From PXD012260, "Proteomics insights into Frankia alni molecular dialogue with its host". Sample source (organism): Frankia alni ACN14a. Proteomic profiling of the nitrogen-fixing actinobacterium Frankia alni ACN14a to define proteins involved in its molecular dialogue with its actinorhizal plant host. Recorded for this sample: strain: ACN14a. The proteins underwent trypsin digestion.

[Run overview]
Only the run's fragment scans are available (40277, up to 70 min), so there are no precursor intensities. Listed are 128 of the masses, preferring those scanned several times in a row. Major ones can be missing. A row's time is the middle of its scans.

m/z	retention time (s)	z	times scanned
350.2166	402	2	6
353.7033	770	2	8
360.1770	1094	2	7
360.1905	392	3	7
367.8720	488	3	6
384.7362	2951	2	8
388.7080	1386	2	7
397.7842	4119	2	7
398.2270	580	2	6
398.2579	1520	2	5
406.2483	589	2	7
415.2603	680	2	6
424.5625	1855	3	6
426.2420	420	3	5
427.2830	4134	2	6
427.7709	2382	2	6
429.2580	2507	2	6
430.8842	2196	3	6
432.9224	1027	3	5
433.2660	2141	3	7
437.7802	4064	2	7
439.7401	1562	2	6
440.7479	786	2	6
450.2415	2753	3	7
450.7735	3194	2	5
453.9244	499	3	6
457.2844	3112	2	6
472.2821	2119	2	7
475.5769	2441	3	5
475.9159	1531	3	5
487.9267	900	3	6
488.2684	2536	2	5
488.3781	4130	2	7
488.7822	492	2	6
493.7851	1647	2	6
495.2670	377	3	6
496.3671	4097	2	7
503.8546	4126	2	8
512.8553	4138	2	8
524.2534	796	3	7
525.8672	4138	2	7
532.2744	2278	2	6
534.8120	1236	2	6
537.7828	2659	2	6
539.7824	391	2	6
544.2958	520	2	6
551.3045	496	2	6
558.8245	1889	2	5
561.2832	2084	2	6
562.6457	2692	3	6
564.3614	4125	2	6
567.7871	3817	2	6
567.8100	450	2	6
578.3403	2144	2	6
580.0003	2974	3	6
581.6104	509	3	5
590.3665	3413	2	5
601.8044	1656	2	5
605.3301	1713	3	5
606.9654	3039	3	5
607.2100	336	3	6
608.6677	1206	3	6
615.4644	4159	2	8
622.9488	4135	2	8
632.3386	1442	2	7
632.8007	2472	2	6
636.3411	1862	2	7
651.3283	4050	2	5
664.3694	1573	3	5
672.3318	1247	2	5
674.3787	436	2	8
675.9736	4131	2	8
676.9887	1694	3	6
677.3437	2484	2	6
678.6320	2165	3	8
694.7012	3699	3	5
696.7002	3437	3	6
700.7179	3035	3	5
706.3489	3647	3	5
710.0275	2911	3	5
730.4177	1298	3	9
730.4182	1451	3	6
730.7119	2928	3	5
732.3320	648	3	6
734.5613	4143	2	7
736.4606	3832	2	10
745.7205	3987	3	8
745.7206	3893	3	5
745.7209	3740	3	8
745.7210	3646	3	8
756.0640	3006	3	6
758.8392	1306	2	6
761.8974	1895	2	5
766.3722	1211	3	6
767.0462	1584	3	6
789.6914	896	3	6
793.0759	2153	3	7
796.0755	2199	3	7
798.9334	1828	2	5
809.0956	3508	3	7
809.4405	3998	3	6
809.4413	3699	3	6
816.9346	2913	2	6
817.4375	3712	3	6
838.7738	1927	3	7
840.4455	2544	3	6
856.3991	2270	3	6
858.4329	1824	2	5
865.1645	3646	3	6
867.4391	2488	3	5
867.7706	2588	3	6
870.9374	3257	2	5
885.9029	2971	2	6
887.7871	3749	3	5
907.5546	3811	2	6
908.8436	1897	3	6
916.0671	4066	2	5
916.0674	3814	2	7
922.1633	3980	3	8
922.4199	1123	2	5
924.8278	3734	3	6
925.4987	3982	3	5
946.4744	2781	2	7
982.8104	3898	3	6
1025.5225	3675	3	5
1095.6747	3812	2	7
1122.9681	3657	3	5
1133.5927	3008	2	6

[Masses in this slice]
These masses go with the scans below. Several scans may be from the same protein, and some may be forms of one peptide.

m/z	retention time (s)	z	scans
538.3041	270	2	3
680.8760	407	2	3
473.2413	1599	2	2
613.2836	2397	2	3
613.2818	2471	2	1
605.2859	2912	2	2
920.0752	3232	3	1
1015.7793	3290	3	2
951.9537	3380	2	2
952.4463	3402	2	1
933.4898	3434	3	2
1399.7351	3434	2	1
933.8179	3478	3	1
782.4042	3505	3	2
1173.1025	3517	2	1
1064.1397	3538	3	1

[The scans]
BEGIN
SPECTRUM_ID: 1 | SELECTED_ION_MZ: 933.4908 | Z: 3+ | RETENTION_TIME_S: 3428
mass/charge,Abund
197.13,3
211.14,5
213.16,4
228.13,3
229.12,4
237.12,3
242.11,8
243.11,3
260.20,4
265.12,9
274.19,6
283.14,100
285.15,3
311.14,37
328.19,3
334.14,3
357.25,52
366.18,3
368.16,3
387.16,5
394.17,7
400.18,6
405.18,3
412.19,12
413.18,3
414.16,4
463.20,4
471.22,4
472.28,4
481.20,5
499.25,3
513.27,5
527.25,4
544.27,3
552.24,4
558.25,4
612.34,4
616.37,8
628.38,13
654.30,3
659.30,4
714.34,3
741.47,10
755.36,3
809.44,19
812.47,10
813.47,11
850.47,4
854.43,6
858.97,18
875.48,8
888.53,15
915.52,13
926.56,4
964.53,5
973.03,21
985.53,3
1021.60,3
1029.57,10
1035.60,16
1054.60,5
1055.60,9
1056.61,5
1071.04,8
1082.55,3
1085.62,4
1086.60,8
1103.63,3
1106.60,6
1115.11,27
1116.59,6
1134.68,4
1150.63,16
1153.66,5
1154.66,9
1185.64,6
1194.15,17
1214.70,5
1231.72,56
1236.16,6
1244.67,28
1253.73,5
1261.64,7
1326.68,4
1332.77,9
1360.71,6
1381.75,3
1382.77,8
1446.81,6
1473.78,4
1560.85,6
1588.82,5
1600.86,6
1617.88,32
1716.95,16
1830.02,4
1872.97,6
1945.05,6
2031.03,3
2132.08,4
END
Candidate peptides:
1) FYTSAGNLDIVGNNTPVFFIRDPLK (confident, 99%)
Protein: Catalase (katA, Q0RKZ4)
Interpreted peaks: a2 283.14, y10 1231.72, y3 357.25, b2 311.14, y14 1617.88, y23^2 1244.67, y20^2 1115.11, y17^2 973.03, y14^2 809.44, y15^2 858.97, y22^2 1194.15, y8 1035.60, y15 1716.95, y21^2 1150.63, y7 888.53, y5 628.38, y16^2 915.52, b3 412.19, y18^2 1029.57, y6 741.47, internal YT 265.12, y11 1332.77, y19^2 1086.60, y10^2 616.37, b3-18 394.17, b23-17^2 1261.64, y17 1945.05, y12 1446.81, y23-17^2 1236.16, y14-17 1600.86, y20-17^2 1106.60, y13 1560.85, y22-17^2 1185.64, internal GNLD 400.18, y10-17 1214.70, internal PL 211.14, internal GNNT 387.16, b4-18 481.20, y17-17^2 964.53, internal IV 213.16, y2 260.20, y16 1830.02, internal LD 229.12, y15-17^2 850.47, b5-18 552.24, y9 1134.68, y4 472.28, b24^2 1326.68, internal YT-28 237.12, internal NL 228.13, internal PV 197.13, internal AGN 243.11, internal GNL 285.15

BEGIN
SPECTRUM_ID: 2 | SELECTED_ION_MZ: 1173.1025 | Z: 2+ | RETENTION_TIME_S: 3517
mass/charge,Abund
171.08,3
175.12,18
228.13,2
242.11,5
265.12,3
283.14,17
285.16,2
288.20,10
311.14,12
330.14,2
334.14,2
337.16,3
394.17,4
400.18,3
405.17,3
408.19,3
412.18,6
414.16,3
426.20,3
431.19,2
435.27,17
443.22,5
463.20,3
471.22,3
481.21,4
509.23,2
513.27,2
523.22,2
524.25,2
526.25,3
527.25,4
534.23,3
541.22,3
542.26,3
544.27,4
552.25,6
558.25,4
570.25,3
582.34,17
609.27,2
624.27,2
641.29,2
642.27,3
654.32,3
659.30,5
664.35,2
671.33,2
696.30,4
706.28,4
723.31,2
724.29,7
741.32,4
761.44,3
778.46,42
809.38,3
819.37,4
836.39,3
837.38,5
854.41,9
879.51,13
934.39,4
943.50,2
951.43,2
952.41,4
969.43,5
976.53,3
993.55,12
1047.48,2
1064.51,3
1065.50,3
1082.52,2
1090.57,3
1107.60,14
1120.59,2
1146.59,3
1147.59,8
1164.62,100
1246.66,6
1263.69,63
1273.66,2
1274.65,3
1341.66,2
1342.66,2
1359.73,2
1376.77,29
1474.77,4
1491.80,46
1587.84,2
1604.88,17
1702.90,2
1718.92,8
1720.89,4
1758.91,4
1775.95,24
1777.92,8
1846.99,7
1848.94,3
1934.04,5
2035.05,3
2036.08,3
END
Relative to scan 1, the neutral mass is about 453.26 Da lighter. Recurring here: scan 1's b2 and b3. Shifted by that mass: scan 1's y5 to 175.12 (y1 here), y6 to 288.20 (y2 here), y7 to 435.27 (y3 here), y8 to 582.34 (y4 here), y10 to 778.46 (y6 here).
Candidate peptides:
1) FYTSAGNLDIVGNNTPVFFIR (confident, 99%)
Protein: Catalase (katA, Q0RKZ4)
Interpreted peaks: y10 1164.62, y11 1263.69, y13 1491.80, y6 778.46, y12 1376.77, y16 1775.95, y1 175.12, a2 283.14, y3 435.27, y14 1604.88, y4 582.34, y9 1107.60, y7 879.51, b2 311.14, y8 993.55, y2 288.20, b8 854.41, y15 1718.92, y10-17 1147.59, y17 1846.99, b7-17 724.29, b3 412.18, b5-18 552.25, y11-17 1246.66, b9 969.43, b8-17 837.38, y13-17 1474.77, b9-17 952.41, b4-18 481.21, b3-18 394.17, b7 741.32, y16-17 1758.91, internal YT 265.12, y6-17 761.44, y19 2035.05, b8-18 836.39, internal GNLD 400.18, y9-17 1090.57, b10-17 1065.50, a5 542.26, y8-17 976.53, b10-18 1064.51, b5 570.25, b6-18 609.27, internal NNT 330.14, b9-18 951.43, b10 1082.52, b7-18 723.31, internal NL 228.13, y14-17 1587.84, internal GNL 285.16

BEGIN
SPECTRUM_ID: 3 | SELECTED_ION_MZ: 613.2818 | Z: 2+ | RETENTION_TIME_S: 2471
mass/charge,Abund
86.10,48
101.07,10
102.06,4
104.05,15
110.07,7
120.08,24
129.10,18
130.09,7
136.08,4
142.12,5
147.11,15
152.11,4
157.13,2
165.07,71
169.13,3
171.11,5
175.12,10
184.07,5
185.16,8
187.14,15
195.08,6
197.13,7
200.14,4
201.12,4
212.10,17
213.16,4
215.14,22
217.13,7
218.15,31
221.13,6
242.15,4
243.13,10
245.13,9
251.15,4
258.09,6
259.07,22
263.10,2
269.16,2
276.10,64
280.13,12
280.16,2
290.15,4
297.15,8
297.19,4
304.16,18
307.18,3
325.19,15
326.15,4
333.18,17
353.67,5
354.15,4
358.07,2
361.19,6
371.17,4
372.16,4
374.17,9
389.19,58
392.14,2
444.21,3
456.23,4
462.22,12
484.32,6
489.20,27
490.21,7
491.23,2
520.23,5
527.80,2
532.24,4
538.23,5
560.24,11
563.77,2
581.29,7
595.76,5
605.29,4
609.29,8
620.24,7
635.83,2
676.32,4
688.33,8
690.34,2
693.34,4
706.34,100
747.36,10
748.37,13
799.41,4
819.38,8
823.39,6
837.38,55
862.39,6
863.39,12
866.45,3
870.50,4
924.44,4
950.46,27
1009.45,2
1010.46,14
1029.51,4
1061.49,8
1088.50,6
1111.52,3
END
Candidate peptides:
1) M[Oxidation]QIMPFEDAK (confident, 99%)
Protein: Catalase (katA, Q0RKZ4)
Interpreted peaks: y6 706.34, b2 276.10, b3 389.19, y7 837.38, immonium L/I 86.10, y2 218.15, internal PFED 489.20, y8 950.46, immonium F 120.08, b2-17 259.07, y1-18 129.10, y3 333.18, b2-64 212.10, immonium M 104.05, y1 147.11, b3-64 325.19, y4 462.22, internal PFEDA 560.24, immonium Q 101.07, internal PF 245.13, internal PFE 374.17, y6-18 688.33, y9-17 1061.49, y5 609.29, internal PF-28 217.13, parent-64^2 581.29, y1-17 130.09, a3 361.19, b2-18 258.09, y6^2 353.67, b4 520.23, immonium E 102.06, b4-64 456.23, b3-18 371.17, y2-17 201.12, b3-17 372.16, internal QI 242.15, y2-18 200.14, y4-18 444.21, internal FED 392.14
Likely also present: LTFDGSIADER (2+, m/z 612.30): y1 175.12, b2 215.14, y2 304.16, y6 690.34, y7 747.36, y8 862.39, y9 1009.45

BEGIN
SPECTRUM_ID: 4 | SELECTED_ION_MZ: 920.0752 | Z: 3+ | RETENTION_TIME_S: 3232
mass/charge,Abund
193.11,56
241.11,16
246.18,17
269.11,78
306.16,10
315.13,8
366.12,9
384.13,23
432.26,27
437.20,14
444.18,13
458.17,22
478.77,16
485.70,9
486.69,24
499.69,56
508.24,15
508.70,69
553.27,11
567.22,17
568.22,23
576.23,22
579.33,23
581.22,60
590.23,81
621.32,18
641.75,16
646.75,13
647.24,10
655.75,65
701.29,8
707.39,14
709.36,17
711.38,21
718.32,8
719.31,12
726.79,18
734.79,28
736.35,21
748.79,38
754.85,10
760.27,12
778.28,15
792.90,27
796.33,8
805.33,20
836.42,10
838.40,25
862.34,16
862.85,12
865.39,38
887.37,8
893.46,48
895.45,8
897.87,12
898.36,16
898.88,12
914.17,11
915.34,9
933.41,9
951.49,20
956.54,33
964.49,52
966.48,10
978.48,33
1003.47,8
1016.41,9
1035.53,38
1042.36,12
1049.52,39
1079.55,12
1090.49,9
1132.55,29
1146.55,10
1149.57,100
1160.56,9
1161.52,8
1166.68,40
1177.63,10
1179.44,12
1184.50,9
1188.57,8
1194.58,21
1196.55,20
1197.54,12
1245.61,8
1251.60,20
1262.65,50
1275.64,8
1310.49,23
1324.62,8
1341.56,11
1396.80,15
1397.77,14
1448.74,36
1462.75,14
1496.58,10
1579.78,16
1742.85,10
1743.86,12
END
Candidate peptides:
1) HMN[Deamidated]GYSSHTYMWINAAGEQFWVK (confident, 98%)
Protein: Catalase (katA, Q0RKZ4)
Interpreted peaks: y10 1149.57, b10^2 590.23, b2 269.11, b9^2 508.70, b11^2 655.75, b10-18^2 581.22, b9-18^2 499.69, y8 964.49, y11 1262.65, y7 893.46, b12^2 748.79, y9 1035.53, y12 1448.74, y10-17 1132.55, y3 432.26, b3 384.13, b11 1310.49, y4 579.33, b8^2 458.17, b13^2 805.33, y2 246.18, a2 241.11, y13 1579.78, b7 778.28, y5 707.39, b11-18^2 646.75, b15^2 897.87, y14+i 1743.86, b7-18 760.27, b10 1179.44, y14 1742.85, b11-17^2 647.24, b12 1496.58, y6 836.42, b8 915.34, b3-18 366.12, y11-17 1245.61, internal GEQ 315.13, b13-18^2 796.33

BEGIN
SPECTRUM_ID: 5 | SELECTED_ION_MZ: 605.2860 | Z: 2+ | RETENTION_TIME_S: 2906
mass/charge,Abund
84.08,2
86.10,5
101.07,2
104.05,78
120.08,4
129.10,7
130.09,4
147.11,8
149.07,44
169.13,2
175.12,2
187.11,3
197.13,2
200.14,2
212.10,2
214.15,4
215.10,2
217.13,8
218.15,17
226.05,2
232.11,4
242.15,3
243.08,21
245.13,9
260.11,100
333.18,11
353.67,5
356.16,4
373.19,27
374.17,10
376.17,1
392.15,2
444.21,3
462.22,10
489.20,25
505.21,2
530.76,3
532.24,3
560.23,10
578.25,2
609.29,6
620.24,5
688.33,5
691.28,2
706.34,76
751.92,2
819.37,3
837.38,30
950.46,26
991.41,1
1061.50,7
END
Against scan 3, the neutral mass is about 15.99 Da lighter. Shared peaks include that scan's y2, y3, y4, y5, y6, y6^2, y7 and y8. Moved by the same mass: that scan's b2 to 260.11, b3 to 373.19.
Candidate peptides:
1) MQIMPFEDAK (confident, 99%)
Protein: Catalase (katA, Q0RKZ4)
Interpreted peaks: b2 260.11, immonium M 104.05, y6 706.34, y7 837.38, b3 373.19, y8 950.46, internal PFED 489.20, b2-17 243.08, y2 218.15, y3 333.18, internal PFE 374.17, y4 462.22, internal PFEDA 560.23, internal PF 245.13, internal PF-28 217.13, y1 147.11, y1-18 129.10, y9-17 1061.50, y5 609.29, y6^2 353.67, y6-18 688.33, immonium L/I 86.10, internal QI-28 214.15, b3-17 356.16, y1-17 130.09, immonium F 120.08, a2 232.11, y4-18 444.21, y9-18^2 530.76, internal QI 242.15, y7-18 819.37, internal FED 392.15, internal MPFE 505.21, immonium Q 101.07, immonium K-17 84.08, y2-18 200.14, internal MPF 376.17

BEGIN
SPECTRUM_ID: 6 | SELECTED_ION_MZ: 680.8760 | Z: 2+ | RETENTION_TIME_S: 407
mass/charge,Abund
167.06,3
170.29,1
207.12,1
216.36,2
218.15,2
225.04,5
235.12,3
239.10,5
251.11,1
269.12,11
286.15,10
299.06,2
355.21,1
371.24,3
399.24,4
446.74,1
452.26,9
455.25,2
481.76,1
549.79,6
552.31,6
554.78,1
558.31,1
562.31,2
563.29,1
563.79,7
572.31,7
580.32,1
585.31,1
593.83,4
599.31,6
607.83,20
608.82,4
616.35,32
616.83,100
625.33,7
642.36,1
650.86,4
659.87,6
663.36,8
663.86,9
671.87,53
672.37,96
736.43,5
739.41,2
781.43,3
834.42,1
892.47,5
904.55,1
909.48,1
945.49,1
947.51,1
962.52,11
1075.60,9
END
Candidate peptides:
1) ERIPERQPHAK (confident, 99%)
Protein: Catalase (katA, Q0RKZ4)
Interpreted peaks: parent-17^2 672.37, parent-18^2 671.87, y10^2 616.35, b10^2 607.83, b2-17 269.12, y8 962.52, b2 286.15, y9 1075.60, y4 452.26, b9-17^2 563.79, b9^2 572.31, b5 625.33, b10-17^2 599.31, b7-17 892.47, y6 736.43, b3 399.24, b6 781.43, internal PH 235.12, a3 371.24, b7^2 455.25, y2 218.15, y8^2 481.76, y8-17 945.49, internal PH-28 207.12, b7-17^2 446.74, y3 355.21, y5 580.32, y5-17 563.29, b7 909.48

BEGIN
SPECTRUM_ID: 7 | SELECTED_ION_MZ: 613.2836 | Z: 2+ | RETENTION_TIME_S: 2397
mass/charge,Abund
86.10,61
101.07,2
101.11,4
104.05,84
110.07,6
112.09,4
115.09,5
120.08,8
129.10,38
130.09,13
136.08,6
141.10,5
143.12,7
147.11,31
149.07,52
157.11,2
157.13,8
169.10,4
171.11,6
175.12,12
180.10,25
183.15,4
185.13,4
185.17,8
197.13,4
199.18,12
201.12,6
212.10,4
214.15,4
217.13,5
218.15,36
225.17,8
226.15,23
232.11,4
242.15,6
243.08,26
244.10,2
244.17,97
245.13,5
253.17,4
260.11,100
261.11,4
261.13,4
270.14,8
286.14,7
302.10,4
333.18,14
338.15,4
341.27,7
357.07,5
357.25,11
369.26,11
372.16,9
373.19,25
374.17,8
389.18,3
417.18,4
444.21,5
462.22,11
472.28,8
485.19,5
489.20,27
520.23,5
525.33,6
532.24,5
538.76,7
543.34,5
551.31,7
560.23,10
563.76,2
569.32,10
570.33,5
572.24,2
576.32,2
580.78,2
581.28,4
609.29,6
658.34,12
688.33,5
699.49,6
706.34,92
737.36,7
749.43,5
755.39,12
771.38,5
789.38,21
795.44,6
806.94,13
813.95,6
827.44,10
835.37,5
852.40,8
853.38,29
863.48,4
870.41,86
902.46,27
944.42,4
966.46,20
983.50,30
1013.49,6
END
Same precursor as scan 3. A modification may sit on another residue here, which would move the fragments between the two sites. The peaks in common include scan 3's b4, y1, y2, y3, y4, y5 and y6.
Candidate peptides:
1) MQIM[Oxidation]PFEDAK (confident, 99%)
Protein: Catalase (katA, Q0RKZ4)
Interpreted peaks: b2 260.11, y6 706.34, immonium M 104.05, immonium L/I 86.10, y1-18 129.10, y2 218.15, y1 147.11, y7 853.38, internal PFED 489.20, y8-64 902.46, b2-17 243.08, b3 373.19, y7-64 789.38, y8 966.46, y3 333.18, y1-17 130.09, y4 462.22, internal PFEDA 560.23, internal PFE 374.17, immonium F 120.08, y9-18^2 538.76, y5 609.29, internal QI 242.15, y2-17 201.12, y6-18 688.33, internal PF 245.13, internal PF-28 217.13, b4 520.23, y4-18 444.21, y7-18 835.37, b8-64 944.42, immonium K 101.11, a2 232.11, internal QI-28 214.15, internal IM[Oxidation] 261.13, immonium Q 101.07

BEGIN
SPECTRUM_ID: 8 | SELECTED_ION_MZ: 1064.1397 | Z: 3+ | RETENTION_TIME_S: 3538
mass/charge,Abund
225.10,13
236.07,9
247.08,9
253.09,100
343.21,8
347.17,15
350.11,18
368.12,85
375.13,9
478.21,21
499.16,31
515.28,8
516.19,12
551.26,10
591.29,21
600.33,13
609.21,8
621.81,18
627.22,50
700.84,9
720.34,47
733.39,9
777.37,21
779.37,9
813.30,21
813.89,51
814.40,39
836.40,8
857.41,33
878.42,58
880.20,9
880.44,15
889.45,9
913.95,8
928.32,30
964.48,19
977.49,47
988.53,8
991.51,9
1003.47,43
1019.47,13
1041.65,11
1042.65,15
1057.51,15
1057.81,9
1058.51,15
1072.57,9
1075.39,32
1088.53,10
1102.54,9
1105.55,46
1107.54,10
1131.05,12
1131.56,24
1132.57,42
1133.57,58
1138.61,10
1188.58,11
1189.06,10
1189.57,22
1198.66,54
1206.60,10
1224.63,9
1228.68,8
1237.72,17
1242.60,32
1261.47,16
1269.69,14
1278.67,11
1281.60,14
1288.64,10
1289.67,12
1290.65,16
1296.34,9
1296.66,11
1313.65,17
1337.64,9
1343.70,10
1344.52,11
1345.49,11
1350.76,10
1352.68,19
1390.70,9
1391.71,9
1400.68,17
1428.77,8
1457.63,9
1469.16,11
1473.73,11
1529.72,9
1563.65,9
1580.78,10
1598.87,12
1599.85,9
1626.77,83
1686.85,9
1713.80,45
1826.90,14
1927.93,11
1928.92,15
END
Candidate peptides:
1) DHDMQWDFWTLSPESAHQVTWLMGDR isolated at M+2 (confident, 99%)
Protein: Catalase (katA, Q0RKZ4)
Interpreted peaks: b2 253.09, b3 368.12, y14 1626.77, y7 878.42, y14^2 813.89, b5 627.22, y8 977.49, y9 1105.55, y15 1713.80, y15^2 857.41, b8 1075.39, y10 1242.60, b4 499.16, b7 928.32, y5 591.29, b6 813.30, y6 777.37, y4 478.21, y17^2 964.48, b3-18 350.11, y10^2 621.81, y12 1400.68, y11 1313.65, b9 1261.47, y18^2 1057.51, y3 347.17, y17+i 1928.92, y21^2 1281.60, y16 1826.90, a2 225.10, y19^2 1131.05, b10-17 1345.49, y20^2 1188.58, y17 1927.93, b10-18 1344.52, y9-17 1088.53, parent-17^3 1057.81, y12^2 700.84, y13 1529.72, internal DM 247.08, internal DMQ 375.13, b5-18 609.21, y16^2 913.95

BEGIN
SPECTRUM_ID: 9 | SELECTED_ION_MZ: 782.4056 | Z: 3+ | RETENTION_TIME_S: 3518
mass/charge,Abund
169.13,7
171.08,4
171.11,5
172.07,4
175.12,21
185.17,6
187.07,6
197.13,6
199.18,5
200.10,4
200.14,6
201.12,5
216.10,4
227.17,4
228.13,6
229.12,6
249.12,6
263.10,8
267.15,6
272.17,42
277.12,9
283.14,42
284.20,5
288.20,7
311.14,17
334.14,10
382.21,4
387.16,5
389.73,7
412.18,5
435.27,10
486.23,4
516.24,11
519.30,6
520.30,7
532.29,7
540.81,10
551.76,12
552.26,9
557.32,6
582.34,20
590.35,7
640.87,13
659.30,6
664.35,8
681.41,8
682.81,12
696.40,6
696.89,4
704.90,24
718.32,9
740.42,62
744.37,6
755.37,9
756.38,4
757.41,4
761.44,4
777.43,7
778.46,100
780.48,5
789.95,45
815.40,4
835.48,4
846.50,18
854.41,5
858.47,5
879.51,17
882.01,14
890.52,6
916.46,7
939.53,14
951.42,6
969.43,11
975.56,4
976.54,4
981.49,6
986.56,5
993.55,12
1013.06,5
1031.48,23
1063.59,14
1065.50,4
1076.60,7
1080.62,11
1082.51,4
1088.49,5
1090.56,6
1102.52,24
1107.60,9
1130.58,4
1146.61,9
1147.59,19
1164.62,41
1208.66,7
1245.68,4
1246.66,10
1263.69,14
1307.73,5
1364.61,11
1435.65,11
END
Same neutral mass as scan 2, in a different charge state and at about the same time. Shared peaks include that scan's y3, y4, y6, y7, y8, y9, y10 and y11.
Candidate peptides:
1) FYTSAGNLDIVGNNTPVFFIR (confident, 99%)
Protein: Catalase (katA, Q0RKZ4)
Interpreted peaks: y6 778.46, a2 283.14, y10 1164.62, y1 175.12, y4 582.34, y10-17 1147.59, b2 311.14, y7 879.51, y11 1263.69, y8 993.55, b9 969.43, y3 435.27, y11-17 1246.66, y10-18 1146.61, y9 1107.60, y5 681.41, y6^2 389.73, y2 288.20, y9-17 1090.56, b9-18 951.42, b3 412.18, b8 854.41, internal GNNT 387.16, internal SAG 216.10, y11-18 1245.68, b10 1082.51, y6-17 761.44

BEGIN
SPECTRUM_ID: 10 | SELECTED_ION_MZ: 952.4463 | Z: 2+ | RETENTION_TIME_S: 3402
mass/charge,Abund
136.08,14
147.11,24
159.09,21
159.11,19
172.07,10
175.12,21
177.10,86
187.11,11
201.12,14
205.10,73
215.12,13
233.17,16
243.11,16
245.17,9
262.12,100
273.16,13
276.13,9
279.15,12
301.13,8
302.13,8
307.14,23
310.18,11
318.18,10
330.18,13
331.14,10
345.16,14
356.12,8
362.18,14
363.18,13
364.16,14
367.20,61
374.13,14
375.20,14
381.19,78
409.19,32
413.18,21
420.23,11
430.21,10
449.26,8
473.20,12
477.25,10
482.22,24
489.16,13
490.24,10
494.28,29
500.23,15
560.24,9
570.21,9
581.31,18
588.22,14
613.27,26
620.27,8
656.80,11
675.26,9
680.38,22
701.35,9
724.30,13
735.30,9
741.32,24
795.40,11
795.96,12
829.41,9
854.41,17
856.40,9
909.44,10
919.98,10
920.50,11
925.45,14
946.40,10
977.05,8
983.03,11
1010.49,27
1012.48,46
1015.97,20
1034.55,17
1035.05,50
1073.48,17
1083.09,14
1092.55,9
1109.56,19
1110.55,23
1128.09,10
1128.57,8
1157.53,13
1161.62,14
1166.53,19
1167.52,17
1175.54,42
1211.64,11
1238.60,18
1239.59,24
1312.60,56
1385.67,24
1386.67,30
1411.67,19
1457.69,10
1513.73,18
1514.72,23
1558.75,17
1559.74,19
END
Candidate peptides: no reliable match

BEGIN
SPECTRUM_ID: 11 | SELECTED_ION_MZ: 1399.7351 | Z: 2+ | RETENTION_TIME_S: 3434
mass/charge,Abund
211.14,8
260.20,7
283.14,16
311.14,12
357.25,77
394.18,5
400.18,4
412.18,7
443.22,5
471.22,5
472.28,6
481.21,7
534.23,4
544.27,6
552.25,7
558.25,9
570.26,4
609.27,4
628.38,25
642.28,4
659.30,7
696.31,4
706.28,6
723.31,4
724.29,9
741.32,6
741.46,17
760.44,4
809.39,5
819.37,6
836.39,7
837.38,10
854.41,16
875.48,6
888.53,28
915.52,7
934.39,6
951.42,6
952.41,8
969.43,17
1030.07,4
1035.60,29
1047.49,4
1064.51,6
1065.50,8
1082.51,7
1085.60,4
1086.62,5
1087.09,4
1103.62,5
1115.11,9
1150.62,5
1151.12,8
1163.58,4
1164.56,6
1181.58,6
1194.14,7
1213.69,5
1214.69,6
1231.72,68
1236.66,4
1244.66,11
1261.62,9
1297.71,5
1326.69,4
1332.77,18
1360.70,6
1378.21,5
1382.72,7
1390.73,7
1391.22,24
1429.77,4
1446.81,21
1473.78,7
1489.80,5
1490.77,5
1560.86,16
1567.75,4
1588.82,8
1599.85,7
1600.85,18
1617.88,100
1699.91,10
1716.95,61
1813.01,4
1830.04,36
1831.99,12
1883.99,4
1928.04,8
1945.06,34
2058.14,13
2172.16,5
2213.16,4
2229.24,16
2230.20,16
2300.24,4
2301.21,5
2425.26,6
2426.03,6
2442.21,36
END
The same neutral mass as scan 1, in a different charge state and at about the same time. Shared peaks include that scan's y15, y16, y16^2, y17, y20^2, y21^2, y22^2 and y23^2.
Candidate peptides:
1) FYTSAGNLDIVGNNTPVFFIRDPLK (confident, 99%)
Protein: Catalase (katA, Q0RKZ4)
Interpreted peaks: y14 1617.88, y3 357.25, y10 1231.72, y15 1716.95, b22 2442.21, y16 1830.04, y17 1945.06, y8 1035.60, y7 888.53, y5 628.38, parent-17^2 1391.22, y12 1446.81, y11 1332.77, y14-17 1600.85, y6 741.46, b9 969.43, y13 1560.86, a2 283.14, b8 854.41, y18 2058.14, b2 311.14, y23^2 1244.66, b8-17 837.38, y15-17 1699.91, b23-17^2 1261.62, b7-17 724.29, y20^2 1115.11, y21^2+i 1151.12, b9-17 952.41, internal PL 211.14, y17-17 1928.04, b10 1082.51, y2 260.20, b3 412.18, parent-18^2 1390.73, y22^2 1194.14, b5-18 552.25, b8-18 836.39, b4-18 481.21, y16^2 915.52, y14-18 1599.85, b7 741.32, y10-17 1214.69, b11 1181.58, y4 472.28, b9-18 951.42, b11-17 1164.56, b10-18 1064.51, y21^2 1150.62, y19 2172.16, b3-18 394.18, y16-17 1813.01, b7-18 723.31, internal GNLD 400.18, b5 570.26, b11-18 1163.58, y12-17 1429.77, y21 2300.24, b6-18 609.27, b15 1567.75

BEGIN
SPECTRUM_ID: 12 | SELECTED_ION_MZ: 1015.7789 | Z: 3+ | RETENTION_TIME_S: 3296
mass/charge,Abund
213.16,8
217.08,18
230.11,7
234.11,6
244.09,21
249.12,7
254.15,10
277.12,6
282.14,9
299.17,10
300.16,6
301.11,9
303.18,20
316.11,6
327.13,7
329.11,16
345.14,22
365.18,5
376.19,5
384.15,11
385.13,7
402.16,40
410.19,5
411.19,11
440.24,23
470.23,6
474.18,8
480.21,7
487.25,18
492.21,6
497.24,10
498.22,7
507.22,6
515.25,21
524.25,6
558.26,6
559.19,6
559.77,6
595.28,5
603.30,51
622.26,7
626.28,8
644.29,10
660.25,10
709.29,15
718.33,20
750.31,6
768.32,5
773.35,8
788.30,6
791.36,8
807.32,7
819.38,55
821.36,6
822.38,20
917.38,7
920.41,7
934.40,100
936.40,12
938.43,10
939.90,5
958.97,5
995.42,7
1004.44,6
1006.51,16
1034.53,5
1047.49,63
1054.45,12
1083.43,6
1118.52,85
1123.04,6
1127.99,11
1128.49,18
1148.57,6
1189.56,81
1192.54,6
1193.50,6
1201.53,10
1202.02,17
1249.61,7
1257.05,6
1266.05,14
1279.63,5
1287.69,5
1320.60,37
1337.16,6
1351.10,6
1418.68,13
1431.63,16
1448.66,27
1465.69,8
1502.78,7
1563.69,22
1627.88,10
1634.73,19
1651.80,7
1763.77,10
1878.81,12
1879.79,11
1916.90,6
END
Candidate peptides:
1) TDQGIEFFTQDEADQMAAIDTDYHQR (confident, 99%)
Protein: Catalase (katA, Q0RKZ4)
Interpreted peaks: y7 934.40, y9 1118.52, y10 1189.56, y8 1047.49, y6 819.38, y4 603.30, b4 402.16, y11 1320.60, y12 1448.66, y3 440.24, b3 345.14, y13 1563.69, b5 515.25, internal DQ 244.09, y2 303.18, y5 718.33, y14 1634.73, y19^2+i 1128.49, a5 487.25, b2 217.08, y20^2+i 1202.02, y12-17 1431.63, y21^2 1266.05, y18^2 1054.45, y16 1878.81, y19^2 1127.99, b4-18 384.15, b8 938.43, y20^2 1201.53, b6 644.29, b5-18 497.24, internal QGI 299.17, y15 1763.77, internal DQG 301.11, internal GIE-18 282.14, b6-18 626.28, b7-18 773.35, b7 791.36, internal TQDE 474.18, y7-17 917.38, b8-18 920.41, b4-17 385.13, b5-17 498.22, b3-18 327.13, y17-17^2 995.42, internal TQ 230.11, internal FT 249.12, internal GIE 300.16, y21-18^2 1257.05, y8^2 524.25, internal DEA 316.11, internal FTQD 492.21, internal EF 277.12, y9^2 559.77, y23^2 1351.10, y10^2 595.28, y16^2 939.90, y6^2 410.19

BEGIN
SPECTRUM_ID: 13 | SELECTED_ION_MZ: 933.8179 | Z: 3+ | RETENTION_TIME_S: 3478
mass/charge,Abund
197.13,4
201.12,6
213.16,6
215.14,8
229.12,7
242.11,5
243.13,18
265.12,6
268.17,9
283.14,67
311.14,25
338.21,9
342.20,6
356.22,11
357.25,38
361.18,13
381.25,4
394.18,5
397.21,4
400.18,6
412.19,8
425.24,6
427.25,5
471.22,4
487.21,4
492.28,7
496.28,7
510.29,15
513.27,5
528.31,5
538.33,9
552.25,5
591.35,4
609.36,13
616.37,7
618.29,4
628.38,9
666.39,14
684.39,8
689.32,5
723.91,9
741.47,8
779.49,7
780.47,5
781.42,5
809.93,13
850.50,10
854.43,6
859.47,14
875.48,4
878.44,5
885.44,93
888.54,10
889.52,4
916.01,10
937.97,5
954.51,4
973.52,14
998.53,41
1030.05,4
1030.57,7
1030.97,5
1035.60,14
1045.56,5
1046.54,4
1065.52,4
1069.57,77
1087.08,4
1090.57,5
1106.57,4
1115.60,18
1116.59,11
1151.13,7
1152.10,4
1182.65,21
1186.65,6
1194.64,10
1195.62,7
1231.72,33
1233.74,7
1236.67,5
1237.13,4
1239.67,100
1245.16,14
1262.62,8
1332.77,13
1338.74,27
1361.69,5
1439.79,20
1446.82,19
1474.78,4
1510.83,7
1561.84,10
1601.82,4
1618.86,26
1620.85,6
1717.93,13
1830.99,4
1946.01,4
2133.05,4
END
Against scan 11, this peptide measures about 0.98 Da heavier. Shared peaks include scan 11's y3, y5, y6, y7, y8, y10, y11 and y12. Moved by the same mass, divided by the ion's charge: scan 11's y13 to 1561.84, y14 to 1618.86, y15 to 1717.93, y16 to 1830.99, y16^2 to 916.01.
Candidate peptides:
1) FYTSAGNLDIVGN[Deamidated]NTPVFFIRDPLK (confident, 98%)
Protein: Catalase (katA, Q0RKZ4)
Interpreted peaks: a2 283.14, y3 357.25, y10 1231.72, y14 1618.86, b2 311.14, y12 1446.82, y20^2 1115.60, y17^2 973.52, y8 1035.60, y15^2 859.47, y23^2 1245.16, y11 1332.77, y14^2 809.93, y15 1717.93, y7 888.54, y16^2 916.01, y22^2 1194.64, y13 1561.84, y12^2 723.91, y5 628.38, y6 741.47, b3 412.19, y10^2 616.37, y21^2 1151.13, internal LDI 342.20, internal GNLD 400.18, y13^2 781.42, b3-18 394.18, b5-18 552.25, y19^2 1087.08, y14-17 1601.82, y16 1830.99, y18^2 1030.05

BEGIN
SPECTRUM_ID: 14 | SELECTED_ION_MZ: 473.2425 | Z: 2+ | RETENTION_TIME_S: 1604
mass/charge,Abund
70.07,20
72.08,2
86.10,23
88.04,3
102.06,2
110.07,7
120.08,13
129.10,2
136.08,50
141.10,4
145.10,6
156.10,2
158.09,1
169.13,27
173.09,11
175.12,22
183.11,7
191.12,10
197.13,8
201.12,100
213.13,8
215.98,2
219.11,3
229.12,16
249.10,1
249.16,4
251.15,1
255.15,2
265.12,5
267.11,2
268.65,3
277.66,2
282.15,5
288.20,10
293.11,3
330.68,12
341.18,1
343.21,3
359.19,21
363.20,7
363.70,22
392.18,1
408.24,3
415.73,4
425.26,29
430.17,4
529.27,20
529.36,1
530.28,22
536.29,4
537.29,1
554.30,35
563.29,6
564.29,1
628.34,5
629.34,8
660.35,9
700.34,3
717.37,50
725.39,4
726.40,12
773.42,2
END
Candidate peptides:
1) DLYEHIR (confident, 99%)
Protein: Catalase (katA, Q0RKZ4)
Interpreted peaks: a2 201.12, y5 717.37, immonium Y 136.08, y4 554.30, y3 425.26, immonium L/I 86.10, y1 175.12, y5^2 359.19, b2 229.12, y2 288.20, immonium H 110.07, internal YE-28 265.12, internal YEH 430.17, y6^2 415.73, y4-18 536.29, a1 88.04, internal YE 293.11, y5-17 700.34, y4-18^2 268.65, y3-17 408.24, internal EH 267.11, y4^2 277.66, immonium E 102.06, b3 392.18, internal HI 251.15, internal EH-18 249.10, y1-17 158.09
Likely also present: FAPVGEAPR (2+, m/z 472.25): b2 219.11, y3 343.21, y5 529.27, y6 628.34, y7 725.39

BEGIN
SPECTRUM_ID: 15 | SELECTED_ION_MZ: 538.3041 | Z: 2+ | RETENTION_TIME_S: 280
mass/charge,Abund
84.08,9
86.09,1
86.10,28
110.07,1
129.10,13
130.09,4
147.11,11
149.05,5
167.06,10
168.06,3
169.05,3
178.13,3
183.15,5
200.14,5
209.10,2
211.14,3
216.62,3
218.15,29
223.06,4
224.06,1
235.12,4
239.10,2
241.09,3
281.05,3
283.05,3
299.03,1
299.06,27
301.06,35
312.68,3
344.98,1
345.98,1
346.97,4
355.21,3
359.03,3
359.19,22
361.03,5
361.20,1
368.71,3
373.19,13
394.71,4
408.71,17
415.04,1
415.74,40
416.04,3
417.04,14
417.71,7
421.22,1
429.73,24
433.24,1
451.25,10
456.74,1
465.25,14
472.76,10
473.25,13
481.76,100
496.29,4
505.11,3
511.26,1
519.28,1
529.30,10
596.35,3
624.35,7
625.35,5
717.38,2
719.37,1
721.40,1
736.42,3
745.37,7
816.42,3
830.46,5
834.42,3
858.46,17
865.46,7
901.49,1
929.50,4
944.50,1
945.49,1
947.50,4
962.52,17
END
Relative to scan 6, the neutral mass is about 285.14 Da lighter. The peaks in common include that scan's y2, y3, y6, y8 and y8^2. Shifted by that mass, divided by the ion's charge: scan 6's b6 to 496.29 (b4 here), b7 to 624.35 (b5 here), b7^2 to 312.68 (b5^2 here), b9^2 to 429.73 (b7^2 here), b10^2 to 465.25 (b8^2 here).
Candidate peptides:
1) IPERQPHAK (confident, 99%)
Protein: Catalase (katA, Q0RKZ4)
Interpreted peaks: y8^2 481.76, y2 218.15, immonium L/I 86.10, b7^2 429.73, b7 858.46, y8 962.52, b8^2 465.25, y1-18 129.10, y8-17^2 473.25, y1 147.11, y8-18^2 472.76, parent-18^2 529.30, immonium K-17 84.08, internal PERQPH 745.37, b5 624.35, y7 865.46, y2-18 200.14, a7 830.46, a2 183.15, internal PH 235.12, y1-17 130.09, b8 929.50, b4 496.29, y6^2 368.71, y3 355.21, y6 736.42, a5 596.35, b2 211.14, b5^2 312.68, internal HA 209.10, internal PERQ 511.26, immonium H 110.07, y8-17 945.49, b7-17^2 421.22, b6 721.40, y7^2 433.24, internal RQPH 519.28, b6^2 361.20, b8-17^2 456.74, y8-18 944.50

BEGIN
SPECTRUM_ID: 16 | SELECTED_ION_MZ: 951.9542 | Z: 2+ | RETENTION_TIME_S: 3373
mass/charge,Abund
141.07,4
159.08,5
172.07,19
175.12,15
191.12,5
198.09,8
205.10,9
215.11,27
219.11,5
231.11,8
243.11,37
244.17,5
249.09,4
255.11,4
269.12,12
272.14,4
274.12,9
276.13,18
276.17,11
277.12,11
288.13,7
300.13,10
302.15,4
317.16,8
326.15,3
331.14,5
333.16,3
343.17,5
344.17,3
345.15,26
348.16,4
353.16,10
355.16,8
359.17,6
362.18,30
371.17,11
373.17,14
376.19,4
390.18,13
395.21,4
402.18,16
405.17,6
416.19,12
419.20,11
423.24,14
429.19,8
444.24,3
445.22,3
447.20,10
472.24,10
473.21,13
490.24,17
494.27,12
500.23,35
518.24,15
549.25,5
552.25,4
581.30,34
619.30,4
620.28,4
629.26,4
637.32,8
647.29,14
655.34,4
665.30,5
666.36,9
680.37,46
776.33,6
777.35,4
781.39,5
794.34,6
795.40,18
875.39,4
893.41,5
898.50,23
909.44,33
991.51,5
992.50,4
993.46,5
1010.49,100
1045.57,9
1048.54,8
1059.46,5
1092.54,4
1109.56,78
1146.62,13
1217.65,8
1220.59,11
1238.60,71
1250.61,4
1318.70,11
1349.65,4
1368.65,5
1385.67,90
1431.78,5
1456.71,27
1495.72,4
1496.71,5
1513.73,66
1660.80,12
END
Candidate peptides:
1) GGGAFGAFEVTNDVSAFTR (confident, 99%)
Protein: Catalase (katA, Q0RKZ4)
Interpreted peaks: y9 1010.49, y12 1385.67, y10 1109.56, y11 1238.60, y14 1513.73, y6 680.37, b4 243.11, b7-18 500.23, y5 581.30, y8 909.44, a5 362.18, a4 215.11, y13 1456.71, b3 172.07, y7 795.40, internal GAF 276.13, a7 490.24, y1 175.12, b7 518.24, internal DVSA 373.17, y3 423.24, b8-18 647.29, b5 390.18, y4 494.27, y15 1660.80, y2 276.17, y11-18 1220.59, a6 419.20, internal FE 277.12, b6 447.20, internal FG 205.10, b6-18 429.19, internal GAFE 405.17, b9-18 776.33, y9-17 993.46, b8 665.30, internal AF-28 191.12, y12-17 1368.65, internal AF 219.11, y14-17 1496.71, internal SA 159.08, b10 893.41, y14-18 1495.72, internal SA-18 141.07, internal AFE 348.16, y10-17 1092.54, internal GGAF 333.16

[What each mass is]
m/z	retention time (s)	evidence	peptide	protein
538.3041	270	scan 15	IPERQPHAK	katA
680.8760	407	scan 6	ERIPERQPHAK	katA
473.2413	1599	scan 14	DLYEHIR	katA
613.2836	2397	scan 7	MQIM[Oxidation]PFEDAK	katA
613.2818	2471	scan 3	M[Oxidation]QIMPFEDAK	katA
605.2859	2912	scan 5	MQIMPFEDAK	katA
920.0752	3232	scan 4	HMN[Deamidated]GYSSHTYMWINAAGEQFWVK	katA
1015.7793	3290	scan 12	TDQGIEFFTQDEADQMAAIDTDYHQR	katA
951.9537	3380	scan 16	GGGAFGAFEVTNDVSAFTR	katA
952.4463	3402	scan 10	unknown	-
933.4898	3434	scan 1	FYTSAGNLDIVGNNTPVFFIRDPLK	katA
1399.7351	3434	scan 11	FYTSAGNLDIVGNNTPVFFIRDPLK	katA
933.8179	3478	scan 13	FYTSAGNLDIVGN[Deamidated]NTPVFFIRDPLK	katA
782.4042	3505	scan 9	FYTSAGNLDIVGNNTPVFFIR	katA
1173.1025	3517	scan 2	FYTSAGNLDIVGNNTPVFFIR	katA
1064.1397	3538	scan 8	DHDMQWDFWTLSPESAHQVTWLMGDR isolated at M+2	katA

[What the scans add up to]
- Scans 1, 2, 3, 4, 5, 6, 7, 8, 9, 11, 12, 13, 14, 15 and 16: 10 peptides of Catalase (katA, Q0RKZ4). These scans cover residues 55-84, 123-147, 165-190, 198-220, 225-257 and 268-277 of its 513 residues.